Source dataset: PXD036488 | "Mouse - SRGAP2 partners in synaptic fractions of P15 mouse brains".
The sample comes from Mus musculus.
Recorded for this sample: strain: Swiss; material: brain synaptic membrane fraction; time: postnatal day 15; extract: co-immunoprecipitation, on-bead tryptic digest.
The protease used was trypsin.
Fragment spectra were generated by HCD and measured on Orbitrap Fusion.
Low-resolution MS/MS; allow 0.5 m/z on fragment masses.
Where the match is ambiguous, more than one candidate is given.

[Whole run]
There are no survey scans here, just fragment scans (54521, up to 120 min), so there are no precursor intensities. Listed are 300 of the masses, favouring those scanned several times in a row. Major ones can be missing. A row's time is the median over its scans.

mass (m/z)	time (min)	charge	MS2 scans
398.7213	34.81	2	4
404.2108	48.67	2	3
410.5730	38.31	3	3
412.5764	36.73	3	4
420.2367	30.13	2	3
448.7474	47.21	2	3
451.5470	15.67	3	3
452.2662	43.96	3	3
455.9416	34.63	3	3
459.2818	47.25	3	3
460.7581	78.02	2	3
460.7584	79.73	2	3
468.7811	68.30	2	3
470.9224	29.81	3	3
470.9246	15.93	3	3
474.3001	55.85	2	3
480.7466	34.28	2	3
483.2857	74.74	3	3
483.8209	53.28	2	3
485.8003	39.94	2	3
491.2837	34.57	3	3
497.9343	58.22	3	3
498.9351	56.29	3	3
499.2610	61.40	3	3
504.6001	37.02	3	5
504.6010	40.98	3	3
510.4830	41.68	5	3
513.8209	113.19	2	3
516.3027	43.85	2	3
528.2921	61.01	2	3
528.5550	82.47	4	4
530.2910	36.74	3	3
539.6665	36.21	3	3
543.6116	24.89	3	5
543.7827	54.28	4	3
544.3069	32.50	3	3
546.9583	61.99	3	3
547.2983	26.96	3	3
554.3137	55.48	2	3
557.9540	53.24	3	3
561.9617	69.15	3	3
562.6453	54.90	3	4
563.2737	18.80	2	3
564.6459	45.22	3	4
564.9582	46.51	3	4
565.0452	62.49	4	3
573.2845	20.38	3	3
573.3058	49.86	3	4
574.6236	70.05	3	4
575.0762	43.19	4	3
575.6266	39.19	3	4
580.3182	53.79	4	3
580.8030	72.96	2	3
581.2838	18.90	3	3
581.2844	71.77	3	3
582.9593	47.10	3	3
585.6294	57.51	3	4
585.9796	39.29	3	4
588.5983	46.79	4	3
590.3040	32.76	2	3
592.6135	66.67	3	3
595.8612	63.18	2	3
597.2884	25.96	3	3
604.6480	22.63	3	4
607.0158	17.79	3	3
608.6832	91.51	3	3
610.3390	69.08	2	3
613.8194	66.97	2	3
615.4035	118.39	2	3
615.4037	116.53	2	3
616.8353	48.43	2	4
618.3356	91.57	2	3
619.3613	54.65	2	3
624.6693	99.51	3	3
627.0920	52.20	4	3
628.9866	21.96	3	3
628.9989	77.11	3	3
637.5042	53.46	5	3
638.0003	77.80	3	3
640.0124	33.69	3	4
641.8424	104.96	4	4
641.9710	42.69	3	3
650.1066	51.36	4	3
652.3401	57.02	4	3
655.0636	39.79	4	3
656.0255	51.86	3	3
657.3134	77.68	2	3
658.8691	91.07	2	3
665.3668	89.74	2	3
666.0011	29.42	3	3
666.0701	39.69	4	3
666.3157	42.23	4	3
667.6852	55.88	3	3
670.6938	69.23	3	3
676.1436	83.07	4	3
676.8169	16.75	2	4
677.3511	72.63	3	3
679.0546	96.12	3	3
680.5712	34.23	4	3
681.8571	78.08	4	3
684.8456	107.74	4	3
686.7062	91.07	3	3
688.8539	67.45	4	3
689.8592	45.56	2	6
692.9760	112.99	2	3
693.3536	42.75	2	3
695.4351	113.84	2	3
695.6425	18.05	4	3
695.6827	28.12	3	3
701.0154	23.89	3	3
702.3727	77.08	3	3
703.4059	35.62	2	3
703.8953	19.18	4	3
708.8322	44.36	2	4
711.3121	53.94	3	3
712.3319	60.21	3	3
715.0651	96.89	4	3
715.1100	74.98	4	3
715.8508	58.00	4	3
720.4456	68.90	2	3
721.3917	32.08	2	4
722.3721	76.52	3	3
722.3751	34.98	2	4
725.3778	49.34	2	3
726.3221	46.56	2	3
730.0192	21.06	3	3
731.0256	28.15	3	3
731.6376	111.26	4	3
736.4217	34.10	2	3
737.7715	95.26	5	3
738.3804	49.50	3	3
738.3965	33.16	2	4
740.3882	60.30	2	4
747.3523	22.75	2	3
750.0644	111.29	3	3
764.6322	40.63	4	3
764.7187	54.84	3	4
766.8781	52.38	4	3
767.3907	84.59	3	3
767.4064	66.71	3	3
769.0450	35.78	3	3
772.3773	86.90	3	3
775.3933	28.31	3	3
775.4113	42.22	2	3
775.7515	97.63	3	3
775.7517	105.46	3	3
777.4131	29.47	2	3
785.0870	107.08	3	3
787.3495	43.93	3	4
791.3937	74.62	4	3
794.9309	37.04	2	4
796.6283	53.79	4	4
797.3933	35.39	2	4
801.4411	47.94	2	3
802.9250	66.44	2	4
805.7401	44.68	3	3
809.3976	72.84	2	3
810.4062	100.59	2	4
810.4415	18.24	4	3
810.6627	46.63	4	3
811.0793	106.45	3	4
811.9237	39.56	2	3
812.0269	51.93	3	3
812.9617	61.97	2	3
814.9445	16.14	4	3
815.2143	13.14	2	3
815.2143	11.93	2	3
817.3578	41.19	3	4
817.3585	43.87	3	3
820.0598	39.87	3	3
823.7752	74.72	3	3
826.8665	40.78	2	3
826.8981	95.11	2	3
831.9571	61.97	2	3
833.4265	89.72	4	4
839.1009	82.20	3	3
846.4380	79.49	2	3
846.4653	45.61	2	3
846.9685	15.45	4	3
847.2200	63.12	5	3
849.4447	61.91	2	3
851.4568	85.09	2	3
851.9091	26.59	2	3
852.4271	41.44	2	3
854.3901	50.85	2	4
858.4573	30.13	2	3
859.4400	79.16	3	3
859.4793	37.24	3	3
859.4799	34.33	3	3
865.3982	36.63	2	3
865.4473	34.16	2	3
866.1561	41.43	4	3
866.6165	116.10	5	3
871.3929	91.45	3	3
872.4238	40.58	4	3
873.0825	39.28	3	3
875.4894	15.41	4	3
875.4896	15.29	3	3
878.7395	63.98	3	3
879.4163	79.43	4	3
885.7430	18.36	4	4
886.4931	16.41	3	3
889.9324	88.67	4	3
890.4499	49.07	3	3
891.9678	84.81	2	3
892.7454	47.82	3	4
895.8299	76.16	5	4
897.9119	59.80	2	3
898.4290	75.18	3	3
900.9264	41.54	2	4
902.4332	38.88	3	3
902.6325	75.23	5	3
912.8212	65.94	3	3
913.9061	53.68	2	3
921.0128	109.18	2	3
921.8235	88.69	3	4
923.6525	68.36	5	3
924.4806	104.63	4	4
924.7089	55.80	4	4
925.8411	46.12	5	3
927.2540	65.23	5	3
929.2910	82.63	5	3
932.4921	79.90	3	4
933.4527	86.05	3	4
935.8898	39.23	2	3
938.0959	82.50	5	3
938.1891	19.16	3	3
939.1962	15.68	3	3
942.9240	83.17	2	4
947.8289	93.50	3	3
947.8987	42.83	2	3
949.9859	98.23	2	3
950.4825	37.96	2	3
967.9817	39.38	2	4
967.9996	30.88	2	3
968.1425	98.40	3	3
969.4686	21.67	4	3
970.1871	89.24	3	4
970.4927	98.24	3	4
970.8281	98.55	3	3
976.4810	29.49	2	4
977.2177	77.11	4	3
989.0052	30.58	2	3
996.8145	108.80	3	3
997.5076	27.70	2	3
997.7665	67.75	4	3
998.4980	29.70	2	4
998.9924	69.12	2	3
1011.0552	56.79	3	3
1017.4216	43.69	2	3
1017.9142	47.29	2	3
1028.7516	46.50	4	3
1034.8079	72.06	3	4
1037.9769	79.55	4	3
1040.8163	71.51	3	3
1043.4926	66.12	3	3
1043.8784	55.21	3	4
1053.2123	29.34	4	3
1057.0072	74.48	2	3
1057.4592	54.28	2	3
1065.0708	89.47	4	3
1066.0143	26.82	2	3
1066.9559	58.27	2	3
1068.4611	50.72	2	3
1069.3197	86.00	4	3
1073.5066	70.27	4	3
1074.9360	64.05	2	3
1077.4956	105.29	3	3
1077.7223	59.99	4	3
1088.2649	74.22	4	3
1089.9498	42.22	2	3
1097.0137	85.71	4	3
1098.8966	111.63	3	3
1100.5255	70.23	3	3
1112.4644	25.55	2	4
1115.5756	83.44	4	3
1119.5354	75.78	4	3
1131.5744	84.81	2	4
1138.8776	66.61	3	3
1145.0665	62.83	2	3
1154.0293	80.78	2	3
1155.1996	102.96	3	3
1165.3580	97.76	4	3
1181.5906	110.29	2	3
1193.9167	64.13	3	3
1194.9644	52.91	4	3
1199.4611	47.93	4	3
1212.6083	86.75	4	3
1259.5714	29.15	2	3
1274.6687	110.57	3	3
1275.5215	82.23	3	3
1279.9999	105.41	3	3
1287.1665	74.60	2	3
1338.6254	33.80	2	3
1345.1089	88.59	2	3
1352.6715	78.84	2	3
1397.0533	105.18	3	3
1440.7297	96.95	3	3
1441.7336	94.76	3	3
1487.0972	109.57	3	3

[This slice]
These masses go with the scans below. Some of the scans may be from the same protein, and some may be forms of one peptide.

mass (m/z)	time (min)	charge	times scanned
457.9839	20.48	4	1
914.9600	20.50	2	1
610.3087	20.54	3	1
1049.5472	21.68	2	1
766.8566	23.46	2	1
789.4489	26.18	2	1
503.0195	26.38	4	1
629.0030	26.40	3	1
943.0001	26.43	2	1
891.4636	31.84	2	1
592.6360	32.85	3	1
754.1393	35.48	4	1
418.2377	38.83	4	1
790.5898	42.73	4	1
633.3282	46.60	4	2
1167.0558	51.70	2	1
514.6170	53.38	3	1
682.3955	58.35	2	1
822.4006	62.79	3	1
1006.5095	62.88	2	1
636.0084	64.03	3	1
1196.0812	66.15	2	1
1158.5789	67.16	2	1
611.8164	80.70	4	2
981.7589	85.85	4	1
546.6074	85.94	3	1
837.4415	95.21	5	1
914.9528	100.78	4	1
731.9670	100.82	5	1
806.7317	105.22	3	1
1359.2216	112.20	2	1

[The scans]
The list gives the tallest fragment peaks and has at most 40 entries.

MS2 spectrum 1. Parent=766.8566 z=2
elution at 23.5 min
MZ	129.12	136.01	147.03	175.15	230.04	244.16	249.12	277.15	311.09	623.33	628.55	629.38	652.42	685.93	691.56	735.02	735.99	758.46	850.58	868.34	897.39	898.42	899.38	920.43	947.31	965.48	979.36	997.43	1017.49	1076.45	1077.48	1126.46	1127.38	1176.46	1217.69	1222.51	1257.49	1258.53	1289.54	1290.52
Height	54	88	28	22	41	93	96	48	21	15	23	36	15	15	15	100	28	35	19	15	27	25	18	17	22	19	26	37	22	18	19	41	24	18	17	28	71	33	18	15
Fragment matches: 129.12 is y(1)-H2O, 147.03 is y(1), 244.16 is y(2), 311.09 is b(2), 623.33 is y(5), 850.58 is y(7), 1076.45 is y(9)-NH3, 1176.46 is b(9), 1222.51 is y(10), 1289.54 is b(10), 1290.52 is b(10) 13C
Rank 1: YM(+15.99)EENNLEHIPK, 0.99

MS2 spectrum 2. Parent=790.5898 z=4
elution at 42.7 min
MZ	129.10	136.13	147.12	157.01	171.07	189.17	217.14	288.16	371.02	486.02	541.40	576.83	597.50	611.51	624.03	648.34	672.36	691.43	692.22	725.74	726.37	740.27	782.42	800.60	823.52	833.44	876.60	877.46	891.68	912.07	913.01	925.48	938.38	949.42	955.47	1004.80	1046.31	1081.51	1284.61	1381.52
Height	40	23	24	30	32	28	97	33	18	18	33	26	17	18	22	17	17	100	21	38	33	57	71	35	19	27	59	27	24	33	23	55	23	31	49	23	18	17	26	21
Fragment matches: none made
Rank 1: unidentified

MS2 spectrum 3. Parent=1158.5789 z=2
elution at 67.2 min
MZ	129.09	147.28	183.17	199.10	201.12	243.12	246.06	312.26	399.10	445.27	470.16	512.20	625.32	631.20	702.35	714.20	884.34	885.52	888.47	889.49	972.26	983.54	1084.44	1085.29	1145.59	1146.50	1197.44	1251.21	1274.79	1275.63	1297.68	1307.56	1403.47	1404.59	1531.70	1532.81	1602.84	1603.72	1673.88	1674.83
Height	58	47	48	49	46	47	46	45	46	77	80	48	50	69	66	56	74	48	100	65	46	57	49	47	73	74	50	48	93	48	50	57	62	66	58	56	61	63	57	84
Fragment matches: 129.09 is y(1)-H2O, 147.28 is y(1), 183.17 is b(2)-H2O, 201.12 is b(2), 246.06 is y(2), 445.27 is y(4), 512.20 is b(5)-H2O, 625.32 is b(6)-H2O, 631.20 is y(5), 702.35 is y(6), 714.20 is b(7), 888.47 is y(8), 889.49 is y(8) 13C, 1145.59 is y(11), 1274.79 is y(12), 1275.63 is y(12) 13C, 1403.47 is y(13), 1404.59 is y(13) 13C, 1531.70 is y(14), 1532.81 is y(14) 13C, 1602.84 is y(15), 1603.72 is y(15) 13C, 1673.88 is y(16)
Rank 1: LSQNSLAAQEEGSLGEAWAQVK, 0.99

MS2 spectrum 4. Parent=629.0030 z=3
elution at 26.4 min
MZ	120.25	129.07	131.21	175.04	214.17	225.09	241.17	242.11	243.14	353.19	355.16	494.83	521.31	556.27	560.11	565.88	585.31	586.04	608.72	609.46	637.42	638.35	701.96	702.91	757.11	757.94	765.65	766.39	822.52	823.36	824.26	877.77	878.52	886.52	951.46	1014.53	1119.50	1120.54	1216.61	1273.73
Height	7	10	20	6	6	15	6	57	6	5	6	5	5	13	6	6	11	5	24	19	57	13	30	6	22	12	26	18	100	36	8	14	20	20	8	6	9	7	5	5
Fragment matches: 175.04 is y(1), 214.17 is a(2), 225.09 is b(2)-NH3, 242.11 is b(2), 355.16 is b(3), 585.31 is y(16)-H2O+++, 608.72 is y(11)++, 637.42 is y(12)++, 701.96 is y(13)++, 757.11 is y(14)-H2O++, 765.65 is y(14)++, 766.39 is y(6) or b(7), 822.52 is y(15)++, 823.36 is y(7), 824.26 is y(7) 13C, 886.52 is y(16)++, 951.46 is y(8), 1119.50 is y(10) or b(11), 1216.61 is y(11), 1273.73 is y(12)
Rank 1: IQLQEGPPAKGQFNTTR, 0.99

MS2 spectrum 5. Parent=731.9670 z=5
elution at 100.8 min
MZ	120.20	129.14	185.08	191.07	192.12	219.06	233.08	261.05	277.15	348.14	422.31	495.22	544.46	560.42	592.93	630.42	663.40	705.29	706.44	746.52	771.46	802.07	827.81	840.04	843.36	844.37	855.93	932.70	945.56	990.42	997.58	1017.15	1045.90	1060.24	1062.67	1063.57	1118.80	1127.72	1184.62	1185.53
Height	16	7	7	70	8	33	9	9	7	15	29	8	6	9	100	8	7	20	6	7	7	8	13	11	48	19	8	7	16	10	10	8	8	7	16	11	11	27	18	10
Fragment matches: 120.20 is immonium F, 129.14 is y(1)-H2O, 191.07 is a(2), 219.06 is b(2), 348.14 is b(3), 422.31 is y(7)++, 544.46 is y(9)++, 560.42 is y(4), 592.93 is y(10)++, 630.42 is y(16)+++, 663.40 is y(17)+++, 746.52 is y(6), 771.46 is y(13)++, 840.04 is y(14)++, 843.36 is y(7), 844.37 is y(7) 13C, 990.42 is y(8), 1017.15 is y(26)+++, 1060.24 is y(27)+++, 1127.72 is b(29)+++, 1184.62 is y(10), 1185.53 is y(10) 13C
Rank 1: AFEMEFDLDKALEEVPIHIEDPPFPSVRQEK, 0.99

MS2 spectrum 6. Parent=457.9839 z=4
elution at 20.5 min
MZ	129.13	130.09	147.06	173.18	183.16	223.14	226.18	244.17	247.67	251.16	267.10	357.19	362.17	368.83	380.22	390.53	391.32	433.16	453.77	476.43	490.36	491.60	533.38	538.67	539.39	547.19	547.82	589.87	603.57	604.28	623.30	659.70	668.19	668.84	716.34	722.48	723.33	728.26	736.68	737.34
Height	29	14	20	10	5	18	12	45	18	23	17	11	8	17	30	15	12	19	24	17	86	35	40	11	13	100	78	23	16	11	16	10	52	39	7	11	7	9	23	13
Compared with scan 1, the neutral mass is about 296.21 Da heavier. Shared peaks include scan 1's y(1), y(2) and y(5).
Fragment matches: 129.13 is a(1) or y(1)-H2O, 147.06 is y(1), 226.18 is y(2)-H2O, 244.17 is y(2), 357.19 is y(3), 368.83 is b(5)++ or y(6)++, 453.77 is precursor-H2O++++, 476.43 is b(3), 490.36 is b(7)++, 547.19 is b(8)++ or y(9)++, 604.28 is b(9)++, 623.30 is y(5), 668.19 is b(10)++
Rank 1: RRYMEENNLEHIPK, 0.99

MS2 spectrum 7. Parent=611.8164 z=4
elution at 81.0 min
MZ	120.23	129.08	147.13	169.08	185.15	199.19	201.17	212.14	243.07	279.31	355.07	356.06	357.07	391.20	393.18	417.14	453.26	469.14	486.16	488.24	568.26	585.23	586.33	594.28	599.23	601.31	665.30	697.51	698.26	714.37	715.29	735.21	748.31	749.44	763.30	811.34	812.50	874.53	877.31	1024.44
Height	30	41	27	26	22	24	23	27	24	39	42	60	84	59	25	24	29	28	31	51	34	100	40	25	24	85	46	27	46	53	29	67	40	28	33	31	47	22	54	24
Relative to scan 3, the neutral mass is about 128.09 Da heavier. Shared peaks include scan 3's b(2), b(7) and y(1).
Fragment matches: 129.08 is y(1)-H2O, 147.13 is y(1), 201.17 is b(2), 393.18 is b(8)++, 601.31 is y(17)+++, 714.37 is b(7), 715.29 is b(7) 13C, 812.50 is y(7)-H2O, 1024.44 is b(10)-H2O
Rank 1: LSQNSLAAQEEGSLGEAWAQVKK, 0.60; else something unlisted, 0.40

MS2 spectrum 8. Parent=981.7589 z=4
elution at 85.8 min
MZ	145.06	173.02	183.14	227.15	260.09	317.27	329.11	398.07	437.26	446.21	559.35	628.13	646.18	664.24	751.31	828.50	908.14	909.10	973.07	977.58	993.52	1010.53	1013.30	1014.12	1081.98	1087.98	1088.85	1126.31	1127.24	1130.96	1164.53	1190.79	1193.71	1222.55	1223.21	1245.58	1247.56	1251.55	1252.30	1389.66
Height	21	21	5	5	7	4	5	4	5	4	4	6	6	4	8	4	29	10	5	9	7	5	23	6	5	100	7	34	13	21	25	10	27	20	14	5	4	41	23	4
Fragment matches: 145.06 is a(2), 173.02 is b(2), 317.27 is y(3), 329.11 is b(4)-H2O, 446.21 is y(4), 559.35 is y(5), 646.18 is b(7)-H2O, 664.24 is b(7), 751.31 is y(20)+++, 908.14 is y(16)++, 977.58 is precursor-H2O++++, 1013.30 is y(18)++, 1087.98 is y(29)+++, 1126.31 is y(20)++, 1130.96 is y(30)+++, 1164.53 is y(31)+++, 1190.79 is y(21)++, 1193.71 is y(32)+++, 1222.55 is y(33)+++ or b(34)+++, 1247.56 is y(22)++, 1251.55 is y(34)+++, 1389.66 is y(12)
Rank 1: TASSSTEPSVSRQLLEPEPIPLSKEADSWEIIEGLK, 0.90

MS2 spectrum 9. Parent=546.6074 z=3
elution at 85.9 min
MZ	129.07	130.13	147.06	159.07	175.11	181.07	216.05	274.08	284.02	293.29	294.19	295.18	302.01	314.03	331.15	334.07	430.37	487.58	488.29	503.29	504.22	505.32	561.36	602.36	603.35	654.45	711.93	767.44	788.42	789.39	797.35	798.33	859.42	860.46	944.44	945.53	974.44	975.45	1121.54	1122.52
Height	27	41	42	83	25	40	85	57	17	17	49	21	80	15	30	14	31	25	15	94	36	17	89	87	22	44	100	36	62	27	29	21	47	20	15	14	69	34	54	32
Fragment matches: 159.07 is immonium W, 175.11 is y(1), 216.05 is b(2), 314.03 is b(3)-NH3, 331.15 is b(3), 430.37 is y(7)++, 487.58 is y(8)++, 503.29 is y(4), 504.22 is y(4) 13C, 561.36 is y(9)++, 602.36 is y(5), 603.35 is y(5) 13C, 654.45 is y(10)++, 711.93 is y(11)++, 788.42 is y(6), 789.39 is y(6) 13C, 859.42 is y(7), 860.46 is y(7) 13C, 974.44 is y(8), 975.45 is y(8) 13C, 1121.54 is y(9), 1122.52 is y(9) 13C
Rank 1: SQDWFDAWVSKLR, 0.99

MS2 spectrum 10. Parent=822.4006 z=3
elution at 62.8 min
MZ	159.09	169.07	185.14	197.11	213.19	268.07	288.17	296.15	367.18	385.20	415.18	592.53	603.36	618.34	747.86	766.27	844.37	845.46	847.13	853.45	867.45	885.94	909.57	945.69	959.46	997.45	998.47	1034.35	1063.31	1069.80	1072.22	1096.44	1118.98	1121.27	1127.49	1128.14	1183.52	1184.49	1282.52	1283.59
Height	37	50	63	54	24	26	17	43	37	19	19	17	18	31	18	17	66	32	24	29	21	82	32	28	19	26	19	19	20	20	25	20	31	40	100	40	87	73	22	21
Fragment matches: 159.09 is immonium W, 185.14 is a(2), 213.19 is b(2), 288.17 is y(2), 592.53 is b(10)++ or y(9)++, 603.36 is y(4), 766.27 is y(5), 867.45 is y(6), 997.45 is b(9), 998.47 is b(9) 13C, 1034.35 is y(16)++, 1069.80 is y(17)++, 1096.44 is y(8), 1127.49 is y(18)++, 1183.52 is y(9) or b(10), 1282.52 is y(10) or b(11)
Rank 1: VIDANQREAWVSNDTYWELR, 0.99

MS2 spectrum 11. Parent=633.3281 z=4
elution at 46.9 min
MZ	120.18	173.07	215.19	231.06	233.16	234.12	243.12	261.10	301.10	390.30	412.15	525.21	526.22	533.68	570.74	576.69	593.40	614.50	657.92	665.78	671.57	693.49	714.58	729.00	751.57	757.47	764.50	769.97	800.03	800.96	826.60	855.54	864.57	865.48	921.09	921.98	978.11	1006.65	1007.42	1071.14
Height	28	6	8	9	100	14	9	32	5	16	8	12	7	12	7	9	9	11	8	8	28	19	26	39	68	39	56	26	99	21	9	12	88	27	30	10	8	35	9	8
Fragment matches: 120.18 is immonium F, 233.16 is a(2), 243.12 is b(2)-H2O, 261.10 is b(2), 390.30 is b(3), 533.68 is y(14)+++, 570.74 is y(15)-H2O+++, 576.69 is y(15)+++, 593.40 is y(9)++, 614.50 is y(16)+++, 657.92 is y(10)++, 671.57 is y(18)+++, 693.49 is y(11)++, 714.58 is y(19)+++, 729.00 is y(12)++, 757.47 is y(20)+++, 764.50 is y(13)++, 800.03 is y(14)++, 855.54 is y(15)-H2O++, 864.57 is y(15)++, 921.09 is y(16)++, 978.11 is y(17)++, 1006.65 is y(18)++, 1071.14 is y(19)++
Rank 1: FLEEGNLEAAAAEKQRVEELQR, 0.99

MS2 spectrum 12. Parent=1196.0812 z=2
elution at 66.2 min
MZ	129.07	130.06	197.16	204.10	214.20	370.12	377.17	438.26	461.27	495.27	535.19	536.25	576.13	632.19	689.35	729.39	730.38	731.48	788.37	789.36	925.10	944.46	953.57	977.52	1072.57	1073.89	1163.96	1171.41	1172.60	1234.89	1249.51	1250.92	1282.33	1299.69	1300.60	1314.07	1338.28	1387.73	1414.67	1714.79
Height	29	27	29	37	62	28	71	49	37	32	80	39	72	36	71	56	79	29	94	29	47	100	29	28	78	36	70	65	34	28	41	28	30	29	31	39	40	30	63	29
Fragment matches: 129.07 is y(1)-H2O, 197.16 is b(2)-NH3, 204.10 is y(2), 214.20 is b(2), 377.17 is b(3), 461.27 is y(4), 535.19 is a(4), 576.13 is y(5), 689.35 is y(6), 788.37 is y(7), 789.36 is y(7) 13C, 944.46 is y(9), 977.52 is b(8), 1072.57 is y(10), 1171.41 is y(11), 1172.60 is y(11) 13C, 1300.60 is y(12), 1414.67 is y(13), 1714.79 is y(16)
Rank 1: VNYWNSNVNEVQGVVIDQEGK, 0.99

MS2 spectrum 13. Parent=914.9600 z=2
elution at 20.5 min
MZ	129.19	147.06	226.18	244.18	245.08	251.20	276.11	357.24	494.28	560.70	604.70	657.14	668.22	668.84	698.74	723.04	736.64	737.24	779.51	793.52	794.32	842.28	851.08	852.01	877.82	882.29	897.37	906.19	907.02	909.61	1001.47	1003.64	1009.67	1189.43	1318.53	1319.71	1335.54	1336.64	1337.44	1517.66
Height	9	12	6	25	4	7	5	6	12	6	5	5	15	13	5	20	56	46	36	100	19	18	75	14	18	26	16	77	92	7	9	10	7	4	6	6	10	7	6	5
Same neutral mass as scan 6, at another charge and at about the same time. Recurring here: that scan's y(1), y(2) and y(3).
Fragment matches: 129.19 is a(1) or y(1)-H2O, 147.06 is y(1), 226.18 is y(2)-H2O, 244.18 is y(2), 357.24 is y(3), 494.28 is y(4), 668.22 is b(10)++ or y(11)-H2O++, 736.64 is y(6) or b(5), 737.24 is b(11)++, 793.52 is b(12)++, 842.28 is b(13)++, 906.19 is precursor-H2O++, 1189.43 is b(9)-NH3, 1318.53 is b(10)-NH3, 1319.71 is b(10)-NH3 13C, 1335.54 is b(10)
Rank 1: RRYMEENNLEHIPK, 0.90

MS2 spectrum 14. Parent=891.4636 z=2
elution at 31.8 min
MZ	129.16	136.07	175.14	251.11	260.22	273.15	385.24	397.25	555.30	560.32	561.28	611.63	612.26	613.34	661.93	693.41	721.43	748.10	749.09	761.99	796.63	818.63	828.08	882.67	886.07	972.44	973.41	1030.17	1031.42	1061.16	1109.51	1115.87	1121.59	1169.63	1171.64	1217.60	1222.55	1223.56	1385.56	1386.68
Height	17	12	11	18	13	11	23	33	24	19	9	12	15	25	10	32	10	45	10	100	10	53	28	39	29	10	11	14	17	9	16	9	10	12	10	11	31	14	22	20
Fragment matches: 129.16 is a(1) or y(1)-H2O, 136.07 is immonium Y, 260.22 is y(2), 385.24 is b(3), 397.25 is y(3), 555.30 is b(9)++, 560.32 is y(4), 561.28 is y(4) 13C, 613.34 is b(5), 693.41 is b(11)++, 748.10 is y(12)-H2O++, 761.99 is b(12)++, 818.63 is b(13)++, 882.67 is precursor-H2O++, 972.44 is b(8), 1109.51 is b(9), 1169.63 is y(9), 1222.55 is b(10), 1223.56 is b(10) 13C, 1385.56 is b(11), 1386.68 is b(11) 13C
Rank 1: RIDLDTEEHIYHLK, 0.99

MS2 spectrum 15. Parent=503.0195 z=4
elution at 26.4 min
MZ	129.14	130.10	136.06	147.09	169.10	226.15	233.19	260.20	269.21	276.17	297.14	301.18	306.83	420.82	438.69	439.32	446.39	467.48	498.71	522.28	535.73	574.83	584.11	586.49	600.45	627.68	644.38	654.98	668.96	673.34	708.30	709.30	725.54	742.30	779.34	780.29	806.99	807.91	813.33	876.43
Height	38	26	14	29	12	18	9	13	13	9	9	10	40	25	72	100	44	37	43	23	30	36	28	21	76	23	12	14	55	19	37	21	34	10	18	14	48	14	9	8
Against scan 14, the neutral mass is about 227.14 Da heavier. Shared peaks include that scan's y(2). Moved by the same mass, divided by the ion's charge: that scan's b(9)++ to 668.96 (b(11)++ here), b(11)++ to 806.99 (b(13)++ here).
Fragment matches: 129.14 is y(1)-H2O, 136.06 is immonium Y, 147.09 is y(1), 260.20 is y(2), 306.83 is b(5)++, 420.82 is b(7)++, 446.39 is b(11)+++, 498.71 is precursor-H2O++++, 535.73 is b(9)++, 584.11 is b(14)+++, 600.45 is b(10)++, 668.96 is b(11)++, 673.34 is y(5), 725.54 is b(12)++ or b(6), 806.99 is b(13)++, 813.33 is y(13)++
Rank 1: ARRIDLDTEEHIYHLK, 0.99

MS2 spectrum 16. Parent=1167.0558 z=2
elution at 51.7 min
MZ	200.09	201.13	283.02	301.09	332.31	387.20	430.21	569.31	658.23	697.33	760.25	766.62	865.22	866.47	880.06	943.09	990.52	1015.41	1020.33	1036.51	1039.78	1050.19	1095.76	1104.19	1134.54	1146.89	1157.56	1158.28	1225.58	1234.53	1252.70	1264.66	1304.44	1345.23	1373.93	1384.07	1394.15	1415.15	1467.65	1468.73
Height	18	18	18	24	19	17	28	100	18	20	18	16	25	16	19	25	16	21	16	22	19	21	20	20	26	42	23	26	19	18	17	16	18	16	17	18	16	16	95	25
Fragment matches: 200.09 is b(2), 283.02 is b(3)-H2O, 301.09 is b(3), 430.21 is b(4)-H2O, 569.31 is y(5), 697.33 is y(6), 1158.28 is precursor-H2O++, 1467.65 is y(13), 1468.73 is y(13) 13C
Rank 1: AQTFPSYAPEQSEEAQPPLSR, 0.90

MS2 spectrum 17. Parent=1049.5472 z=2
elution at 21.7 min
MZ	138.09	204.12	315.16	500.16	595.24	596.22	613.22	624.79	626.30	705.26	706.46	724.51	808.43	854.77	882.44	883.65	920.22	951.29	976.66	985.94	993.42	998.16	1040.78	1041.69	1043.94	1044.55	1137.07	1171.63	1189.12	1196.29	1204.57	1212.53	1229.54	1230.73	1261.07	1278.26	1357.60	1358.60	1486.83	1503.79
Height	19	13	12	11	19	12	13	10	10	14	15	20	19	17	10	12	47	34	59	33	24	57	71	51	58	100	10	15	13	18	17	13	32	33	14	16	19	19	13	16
Fragment matches: 595.24 is y(5) or b(6)-H2O, 613.22 is b(6), 724.51 is y(6), 920.22 is b(16)++, 976.66 is b(17)++, 993.42 is y(17)++, 1040.78 is precursor-H2O++, 1212.53 is y(10)-NH3, 1229.54 is y(10), 1357.60 is y(11), 1358.60 is y(11) 13C, 1503.79 is b(13)
Rank 1: IGQTNVQKPDRHEGFMLK, 0.99

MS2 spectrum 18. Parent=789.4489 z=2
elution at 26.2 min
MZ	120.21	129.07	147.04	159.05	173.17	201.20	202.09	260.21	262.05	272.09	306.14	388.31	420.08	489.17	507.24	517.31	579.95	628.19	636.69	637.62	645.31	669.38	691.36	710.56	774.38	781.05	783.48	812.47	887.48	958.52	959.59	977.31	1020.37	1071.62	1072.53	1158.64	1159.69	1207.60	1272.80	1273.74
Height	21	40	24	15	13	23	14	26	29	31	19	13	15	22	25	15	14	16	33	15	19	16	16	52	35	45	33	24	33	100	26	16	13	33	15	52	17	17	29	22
Fragment matches: 120.21 is immonium F, 129.07 is y(1)-H2O, 147.04 is y(1), 159.05 is b(2), 260.21 is y(2), 306.14 is b(3), 388.31 is y(3), 420.08 is b(4), 489.17 is b(5)-H2O, 507.24 is b(5), 517.31 is y(4), 579.95 is y(10)++, 636.69 is y(11)++, 645.31 is y(5), 691.36 is b(7), 710.56 is y(12)++, 774.38 is y(6), 887.48 is y(7), 958.52 is y(8), 959.59 is y(8) 13C, 1071.62 is y(9), 1072.53 is y(9) 13C, 1158.64 is y(10), 1159.69 is y(10) 13C, 1272.80 is y(11), 1273.74 is y(11) 13C
Rank 1: SAFNSIAIEKEKLK, 0.99

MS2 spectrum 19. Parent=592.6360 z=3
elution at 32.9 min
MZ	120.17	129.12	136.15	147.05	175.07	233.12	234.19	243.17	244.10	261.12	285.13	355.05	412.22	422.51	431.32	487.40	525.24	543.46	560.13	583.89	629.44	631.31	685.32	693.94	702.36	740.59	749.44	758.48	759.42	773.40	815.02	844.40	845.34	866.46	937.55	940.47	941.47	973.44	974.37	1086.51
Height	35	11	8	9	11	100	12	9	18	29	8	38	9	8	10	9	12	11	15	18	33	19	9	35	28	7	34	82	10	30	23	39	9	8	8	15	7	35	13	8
Relative to scan 11, this peptide measures about 754.40 Da lighter. Recurring here: scan 11's b(2). Shifted by that mass, divided by the ion's charge: that scan's y(14)++ to 422.51 (y(8)++ here), y(15)++ to 487.40 (y(9)++ here), y(18)++ to 629.44 (y(12)++ here), y(19)++ to 693.94 (y(13)++ here).
Fragment matches: 120.17 is immonium F, 175.07 is y(1), 233.12 is a(2), 243.17 is b(2)-H2O, 244.10 is b(2)-NH3, 261.12 is b(2), 285.13 is y(2)-H2O, 422.51 is y(8)++, 431.32 is y(3), 487.40 is y(9)++, 560.13 is y(4), 629.44 is y(12)++, 631.31 is y(5), 685.32 is y(6)-NH3 or y(13)-NH3++, 693.94 is y(13)++, 702.36 is y(6), 749.44 is y(14)-H2O++, 758.48 is y(14)++, 773.40 is y(7), 815.02 is y(15)++, 844.40 is y(8), 845.34 is y(8) 13C, 973.44 is y(9), 974.37 is y(9) 13C, 1086.51 is y(10)
Rank 1: FLEEGNLEAAAAEKQR, 0.99

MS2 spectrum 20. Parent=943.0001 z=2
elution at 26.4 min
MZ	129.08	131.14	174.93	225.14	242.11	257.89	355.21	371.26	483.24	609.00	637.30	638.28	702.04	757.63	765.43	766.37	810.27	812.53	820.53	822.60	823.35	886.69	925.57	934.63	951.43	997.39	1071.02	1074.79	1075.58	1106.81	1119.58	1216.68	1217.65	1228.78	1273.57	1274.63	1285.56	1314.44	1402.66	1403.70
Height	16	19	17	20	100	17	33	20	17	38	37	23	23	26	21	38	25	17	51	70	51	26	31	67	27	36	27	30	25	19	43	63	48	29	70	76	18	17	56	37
The same neutral mass as scan 4, at another charge and at about the same time. The peaks in common include scan 4's y(8), y(11), y(11)++, y(12), y(12)++, y(13)++, y(15)++ and y(16)++.
Fragment matches: 174.93 is y(1), 225.14 is b(2)-NH3, 242.11 is b(2), 355.21 is b(3), 483.24 is b(4), 609.00 is y(11)++, 637.30 is y(12)++, 638.28 is y(5), 702.04 is y(13)++, 766.37 is y(6) or b(7), 822.60 is y(15)++, 886.69 is y(16)++, 951.43 is y(8), 1119.58 is y(10), 1216.68 is y(11), 1217.65 is y(11) 13C, 1273.57 is y(12), 1402.66 is y(13), 1403.70 is y(13) 13C
Rank 1: IQLQEGPPAKGQFNTTR, 0.99

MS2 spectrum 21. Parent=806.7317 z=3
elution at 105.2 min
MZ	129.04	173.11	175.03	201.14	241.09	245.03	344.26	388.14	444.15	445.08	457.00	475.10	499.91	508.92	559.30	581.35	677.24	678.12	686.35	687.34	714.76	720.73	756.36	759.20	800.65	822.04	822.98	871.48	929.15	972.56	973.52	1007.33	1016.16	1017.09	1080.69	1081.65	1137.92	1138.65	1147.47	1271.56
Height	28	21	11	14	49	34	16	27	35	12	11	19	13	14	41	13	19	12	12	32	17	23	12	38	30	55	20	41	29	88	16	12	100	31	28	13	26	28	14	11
Fragment matches: 173.11 is y(3)++, 175.03 is y(1), 241.09 is b(2)-H2O, 344.26 is y(6)++, 388.14 is b(3), 444.15 is y(4), 445.08 is y(4) 13C, 475.10 is b(4), 508.92 is y(9)++, 559.30 is y(5), 581.35 is y(15)+++, 677.24 is b(6), 687.34 is y(6), 720.73 is y(19)+++, 759.20 is y(20)+++, 822.04 is y(14)++, 871.48 is y(15)++, 929.15 is y(16)++, 972.56 is y(17)++, 1016.16 is y(18)++, 1080.69 is y(19)++, 1137.92 is y(20)++, 1147.47 is y(10), 1271.56 is b(11)
Rank 1: (+42.01)-TDESSDVPRELMESIKDVIGR, 0.99

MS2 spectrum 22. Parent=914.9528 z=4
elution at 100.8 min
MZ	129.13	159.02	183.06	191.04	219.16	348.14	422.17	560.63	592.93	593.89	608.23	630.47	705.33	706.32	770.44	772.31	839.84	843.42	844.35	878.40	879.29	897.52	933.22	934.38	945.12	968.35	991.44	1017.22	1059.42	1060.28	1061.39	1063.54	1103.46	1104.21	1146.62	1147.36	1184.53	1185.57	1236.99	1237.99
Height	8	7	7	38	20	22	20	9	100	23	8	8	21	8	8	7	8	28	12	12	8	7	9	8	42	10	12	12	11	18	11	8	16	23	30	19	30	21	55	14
Fragment matches: 129.13 is y(1)-H2O, 191.04 is a(2), 219.16 is b(2), 348.14 is b(3), 422.17 is y(7)++, 592.93 is y(10)++, 608.23 is b(5), 630.47 is y(16)+++, 770.44 is b(13)++, 839.84 is y(14)++, 843.42 is y(7), 844.35 is y(7) 13C, 933.22 is b(16)++, 945.12 is y(16)++, 1017.22 is y(26)+++, 1059.42 is y(18)++, 1060.28 is y(27)+++, 1146.62 is y(29)+++, 1184.53 is y(10), 1185.57 is y(10) 13C, 1236.99 is b(21)++
Rank 1: AFEMEFDLDKALEEVPIHIEDPPFPSVRQEK with an M+1 precursor, 0.90

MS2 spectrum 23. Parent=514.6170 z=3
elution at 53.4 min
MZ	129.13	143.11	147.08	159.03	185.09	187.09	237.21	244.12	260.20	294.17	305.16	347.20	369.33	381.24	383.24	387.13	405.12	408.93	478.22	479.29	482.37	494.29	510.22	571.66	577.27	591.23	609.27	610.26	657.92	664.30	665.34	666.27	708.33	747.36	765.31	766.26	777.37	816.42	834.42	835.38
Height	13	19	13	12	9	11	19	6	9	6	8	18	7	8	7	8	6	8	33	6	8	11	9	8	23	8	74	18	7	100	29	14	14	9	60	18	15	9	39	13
Fragment matches: 129.13 is y(1)-H2O, 147.08 is y(1), 237.21 is b(2), 260.20 is y(2), 294.17 is b(3), 305.16 is b(6)++, 347.20 is y(3), 381.24 is b(4), 383.24 is b(8)++, 408.93 is y(8)-H2O++, 478.22 is y(4), 479.29 is y(4) 13C, 494.29 is b(5), 577.27 is y(5), 591.23 is b(6)-H2O, 609.27 is b(6), 610.26 is b(6) 13C, 664.30 is y(6), 665.34 is y(6) 13C, 708.33 is b(7), 747.36 is b(8)-H2O, 765.31 is b(8), 766.26 is b(8) 13C, 777.37 is y(7), 816.42 is y(8)-H2O, 834.42 is y(8), 835.38 is y(8) 13C
Rank 1: VHGSIDVGLSVMSIK, 0.99

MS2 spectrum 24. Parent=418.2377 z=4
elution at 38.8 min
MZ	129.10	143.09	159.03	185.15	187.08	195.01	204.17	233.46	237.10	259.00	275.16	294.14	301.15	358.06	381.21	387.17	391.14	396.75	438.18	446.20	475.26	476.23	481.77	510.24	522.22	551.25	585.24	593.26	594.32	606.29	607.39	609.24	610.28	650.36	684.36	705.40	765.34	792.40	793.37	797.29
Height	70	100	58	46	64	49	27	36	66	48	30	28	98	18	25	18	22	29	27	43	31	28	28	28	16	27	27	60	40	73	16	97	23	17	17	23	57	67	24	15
Compared with scan 23, this peptide measures about 128.09 Da heavier. Shared peaks include that scan's b(2), b(3), b(4), b(6) and b(8). Moved by the same mass: that scan's y(1) to 275.16 (y(2) here), y(3) to 475.26 (y(4) here), y(4) to 606.29 (y(5) here), y(5) to 705.40 (y(6) here), y(6) to 792.40 (y(7) here).
Fragment matches: 129.10 is y(1)-H2O, 237.10 is b(2), 275.16 is y(2), 294.14 is b(3), 381.21 is b(4), 396.75 is y(7)++, 475.26 is y(4), 481.77 is y(9)++, 606.29 is y(5), 607.39 is y(5) 13C, 609.24 is b(6), 610.28 is b(6) 13C, 705.40 is y(6), 765.34 is b(8), 792.40 is y(7), 793.37 is y(7) 13C
Rank 1: VHGSIDVGLSVMSIKK, 0.99

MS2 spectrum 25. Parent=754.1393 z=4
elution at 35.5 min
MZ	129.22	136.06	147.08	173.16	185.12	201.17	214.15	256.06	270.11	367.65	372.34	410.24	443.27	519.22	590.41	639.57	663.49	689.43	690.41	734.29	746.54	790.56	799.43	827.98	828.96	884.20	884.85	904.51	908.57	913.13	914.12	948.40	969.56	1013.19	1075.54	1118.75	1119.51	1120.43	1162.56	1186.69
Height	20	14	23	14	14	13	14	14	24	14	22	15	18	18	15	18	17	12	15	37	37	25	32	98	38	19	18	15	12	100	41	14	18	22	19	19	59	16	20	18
Fragment matches: 147.08 is y(1), 270.11 is b(3)-H2O, 372.34 is y(3), 443.27 is y(4), 663.49 is y(12)++, 690.41 is y(6)-H2O, 746.54 is y(22)+++, 790.56 is y(15)-H2O++, 799.43 is y(15)++, 827.98 is y(16)++, 884.85 is y(17)++, 908.57 is y(8), 913.13 is y(18)++, 969.56 is y(19)++ or b(10)-H2O, 1013.19 is y(20)++, 1119.51 is y(22)++
Rank 1: SSLSASLEPDSLGLGSANSSQDSLHKAPKK with an M+2 precursor, 0.90

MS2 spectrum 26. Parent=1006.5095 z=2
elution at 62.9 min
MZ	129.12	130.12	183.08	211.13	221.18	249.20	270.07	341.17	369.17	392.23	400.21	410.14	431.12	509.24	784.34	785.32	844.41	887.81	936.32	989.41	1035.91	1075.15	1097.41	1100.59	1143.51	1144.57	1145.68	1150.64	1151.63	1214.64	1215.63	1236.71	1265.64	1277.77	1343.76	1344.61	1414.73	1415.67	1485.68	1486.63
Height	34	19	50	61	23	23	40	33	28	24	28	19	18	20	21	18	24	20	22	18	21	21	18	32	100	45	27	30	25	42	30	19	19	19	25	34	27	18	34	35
Fragment matches: 400.21 is y(3), 410.14 is b(5)-H2O, 509.24 is b(6)-H2O, 784.34 is y(7), 1143.51 is y(10), 1144.57 is y(10) 13C, 1214.64 is y(11), 1215.63 is y(11) 13C, 1343.76 is y(12), 1414.73 is y(13), 1415.67 is y(13) 13C, 1485.68 is y(14), 1486.63 is y(14) 13C
Rank 1: SAPTAVAAEAPFDAAELPQR, 0.90

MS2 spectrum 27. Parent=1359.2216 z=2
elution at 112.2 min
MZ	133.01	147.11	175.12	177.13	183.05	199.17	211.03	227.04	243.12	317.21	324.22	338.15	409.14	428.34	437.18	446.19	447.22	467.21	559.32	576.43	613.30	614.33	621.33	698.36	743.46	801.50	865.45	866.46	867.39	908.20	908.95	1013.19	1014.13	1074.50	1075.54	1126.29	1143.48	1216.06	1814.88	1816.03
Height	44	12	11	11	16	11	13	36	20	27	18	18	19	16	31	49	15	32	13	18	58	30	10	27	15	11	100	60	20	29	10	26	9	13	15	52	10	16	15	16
Compared with scan 8, this peptide measures about 1206.58 Da lighter. The peaks in common include scan 8's y(3), y(4), y(5), y(16)++, y(18)++ and y(20)++.
Fragment matches: 147.11 is y(1), 243.12 is y(2)-NH3, 317.21 is y(3), 338.15 is b(3), 428.34 is y(4)-H2O, 446.19 is y(4), 447.22 is y(4) 13C, 467.21 is b(4), 559.32 is y(5), 801.50 is y(7), 908.20 is y(16)++, 1013.19 is y(18)++, 1074.50 is y(9), 1126.29 is y(20)++, 1814.88 is y(16), 1816.03 is y(16) 13C
Rank 1: (-17.03)-QLLEPEPIPLSKEADSWEIIEGLK, 0.90

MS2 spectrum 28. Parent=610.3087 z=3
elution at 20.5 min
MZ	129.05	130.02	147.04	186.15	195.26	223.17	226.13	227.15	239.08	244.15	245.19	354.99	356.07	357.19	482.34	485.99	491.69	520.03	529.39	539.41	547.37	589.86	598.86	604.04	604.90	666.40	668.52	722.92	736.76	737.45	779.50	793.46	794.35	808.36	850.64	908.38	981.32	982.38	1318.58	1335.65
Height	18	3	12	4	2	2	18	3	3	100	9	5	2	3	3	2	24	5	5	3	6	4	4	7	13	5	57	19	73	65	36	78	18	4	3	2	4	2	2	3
The same neutral mass as scan 13, at another charge and at about the same time. The peaks in common include scan 13's b(10), b(12)++, y(1), y(2) and y(3).
Fragment matches: 129.05 is a(1) or y(1)-H2O, 147.04 is y(1), 226.13 is y(2)-H2O, 244.15 is y(2), 357.19 is y(3), 491.69 is b(11)+++, 604.04 is b(9)++, 668.52 is b(10)++, 736.76 is y(6) or b(11)++, 793.46 is b(12)++, 850.64 is y(7), 1335.65 is b(10)
Rank 1: RRYMEENNLEHIPK, 0.99

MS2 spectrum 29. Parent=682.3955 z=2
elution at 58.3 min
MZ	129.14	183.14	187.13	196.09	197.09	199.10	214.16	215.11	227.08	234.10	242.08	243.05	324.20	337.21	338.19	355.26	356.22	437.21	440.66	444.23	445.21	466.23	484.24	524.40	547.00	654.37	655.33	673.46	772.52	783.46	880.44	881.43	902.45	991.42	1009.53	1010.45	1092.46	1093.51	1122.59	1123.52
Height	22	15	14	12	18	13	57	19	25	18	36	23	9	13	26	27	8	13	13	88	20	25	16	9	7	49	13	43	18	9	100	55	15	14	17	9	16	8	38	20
Fragment matches: 129.14 is y(1)-H2O, 214.16 is a(2), 234.10 is y(2), 242.08 is b(2), 337.21 is b(3)-H2O, 338.19 is b(3)-NH3, 355.26 is b(3), 356.22 is b(3) 13C, 440.66 is y(8)++, 444.23 is y(4), 445.21 is y(4) 13C, 466.23 is b(4)-H2O, 484.24 is b(4), 654.37 is y(6), 655.33 is y(6) 13C, 673.46 is precursor-H2O++, 783.46 is y(7), 880.44 is y(8), 881.43 is y(8) 13C, 902.45 is b(8)-H2O, 991.42 is y(9)-H2O, 1009.53 is y(9), 1010.45 is y(9) 13C, 1122.59 is y(10), 1123.52 is y(10) 13C
Rank 1: QLLEPEPIPLSK, 0.99

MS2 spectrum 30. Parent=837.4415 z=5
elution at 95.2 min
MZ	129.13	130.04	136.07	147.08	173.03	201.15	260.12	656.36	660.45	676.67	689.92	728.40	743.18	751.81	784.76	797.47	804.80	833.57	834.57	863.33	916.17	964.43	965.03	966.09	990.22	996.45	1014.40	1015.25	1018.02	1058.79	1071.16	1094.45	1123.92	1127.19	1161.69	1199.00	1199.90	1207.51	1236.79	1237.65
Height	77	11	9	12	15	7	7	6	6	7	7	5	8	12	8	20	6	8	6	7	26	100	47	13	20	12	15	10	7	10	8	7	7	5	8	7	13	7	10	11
Fragment matches: 129.13 is y(1)-H2O, 136.07 is immonium Y, 147.08 is y(1), 173.03 is a(2), 201.15 is b(2), 260.12 is y(2), 656.36 is b(6), 728.40 is y(18)+++, 751.81 is b(20)+++, 916.17 is y(15)++, 1058.79 is b(19)++, 1127.19 is b(20)++
Rank 1: SLKPDDLGSLRLNVVYTEDHVFSSEYYSPLRDLLLK with an M+1 precursor, 0.90

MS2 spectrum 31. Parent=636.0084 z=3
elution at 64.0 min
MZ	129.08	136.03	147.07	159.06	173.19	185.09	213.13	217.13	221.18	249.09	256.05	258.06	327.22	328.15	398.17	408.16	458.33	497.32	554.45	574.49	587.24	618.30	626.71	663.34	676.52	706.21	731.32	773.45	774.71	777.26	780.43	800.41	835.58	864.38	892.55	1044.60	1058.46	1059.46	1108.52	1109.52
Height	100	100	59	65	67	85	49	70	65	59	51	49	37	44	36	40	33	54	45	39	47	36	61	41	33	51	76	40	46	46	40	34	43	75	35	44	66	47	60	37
Fragment matches: 185.09 is b(2), 256.05 is b(3) or y(2)-H2O, 327.22 is b(4), 458.33 is y(4), 497.32 is b(6), 706.21 is y(6), 777.26 is y(7), 864.38 is y(8), 1108.52 is y(10), 1109.52 is y(10) 13C
Rank 1: LAAAVATTVPFSATM(+15.99)SPVR, 0.99

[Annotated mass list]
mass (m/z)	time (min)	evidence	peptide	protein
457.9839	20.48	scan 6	RRYMEENNLEHIPK	Osbpl6
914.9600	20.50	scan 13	RRYMEENNLEHIPK	Osbpl6
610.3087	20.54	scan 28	RRYMEENNLEHIPK	Osbpl6
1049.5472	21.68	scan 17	IGQTNVQKPDRHEGFMLK	Osbpl6
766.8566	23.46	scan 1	YM(+15.99)EENNLEHIPK	Osbpl6
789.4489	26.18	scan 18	SAFNSIAIEKEKLK	Osbpl6
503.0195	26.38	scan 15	ARRIDLDTEEHIYHLK	Osbpl6
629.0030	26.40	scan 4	IQLQEGPPAKGQFNTTR	Osbpl6
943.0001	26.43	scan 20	IQLQEGPPAKGQFNTTR	Osbpl6
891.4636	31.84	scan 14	RIDLDTEEHIYHLK	Osbpl6
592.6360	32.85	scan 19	FLEEGNLEAAAAEKQR	Osbpl6
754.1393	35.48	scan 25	SSLSASLEPDSLGLGSANSSQDSLHKAPKK with an M+2 precursor	Ppfia2
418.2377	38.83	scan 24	VHGSIDVGLSVMSIKK	Osbpl6
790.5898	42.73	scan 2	no label	-
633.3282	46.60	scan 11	FLEEGNLEAAAAEKQRVEELQR	Osbpl6
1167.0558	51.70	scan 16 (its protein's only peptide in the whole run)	AQTFPSYAPEQSEEAQPPLSR	Dok6 (rests on one peptide)
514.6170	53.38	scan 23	VHGSIDVGLSVMSIK	Osbpl6
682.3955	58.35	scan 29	QLLEPEPIPLSK	Osbpl6
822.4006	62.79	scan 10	VIDANQREAWVSNDTYWELR	Osbpl6
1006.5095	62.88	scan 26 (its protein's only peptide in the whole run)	SAPTAVAAEAPFDAAELPQR	Uncharacterized protein (A0ABJ3HNW5) (rests on one peptide)
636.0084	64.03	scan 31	LAAAVATTVPFSATM(+15.99)SPVR	Osbpl6
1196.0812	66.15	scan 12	VNYWNSNVNEVQGVVIDQEGK	Osbpl6
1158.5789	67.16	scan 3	LSQNSLAAQEEGSLGEAWAQVK	Gas7
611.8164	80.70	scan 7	LSQNSLAAQEEGSLGEAWAQVKK (uncertain)	Gas7, if the peptide is right
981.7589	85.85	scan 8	TASSSTEPSVSRQLLEPEPIPLSKEADSWEIIEGLK	Osbpl6
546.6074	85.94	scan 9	SQDWFDAWVSKLR	Osbpl6
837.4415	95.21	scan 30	SLKPDDLGSLRLNVVYTEDHVFSSEYYSPLRDLLLK with an M+1 precursor	Rasa3
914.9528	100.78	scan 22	AFEMEFDLDKALEEVPIHIEDPPFPSVRQEK with an M+1 precursor	Carmil1
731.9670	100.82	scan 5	AFEMEFDLDKALEEVPIHIEDPPFPSVRQEK	Carmil1
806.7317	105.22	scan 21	(+42.01)-TDESSDVPRELMESIKDVIGR	Carmil1
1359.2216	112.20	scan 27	(-17.03)-QLLEPEPIPLSKEADSWEIIEGLK	Osbpl6

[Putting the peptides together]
- Scans 1, 4, 6, 8, 9, 10, 11, 12, 13, 14, 15, 17, 18, 19, 20, 23, 24, 27, 28, 29 and 31: 18 peptides of Oxysterol-binding protein-related protein 6 (Osbpl6, Q8BXR9). These scans cover residues 42-95, 130-145, 147-162, 165-177, 326-342, 347-365, 416-429, 793-813, 884-905, 908-921 and 926-945 of its 959 residues.
- Scans 5, 21 and 22: 2 peptides of F-actin-uncapping protein LRRC16A (Carmil1, Q6EDY6). These scans cover residues 2-22 and 939-969 of its 1374 residues.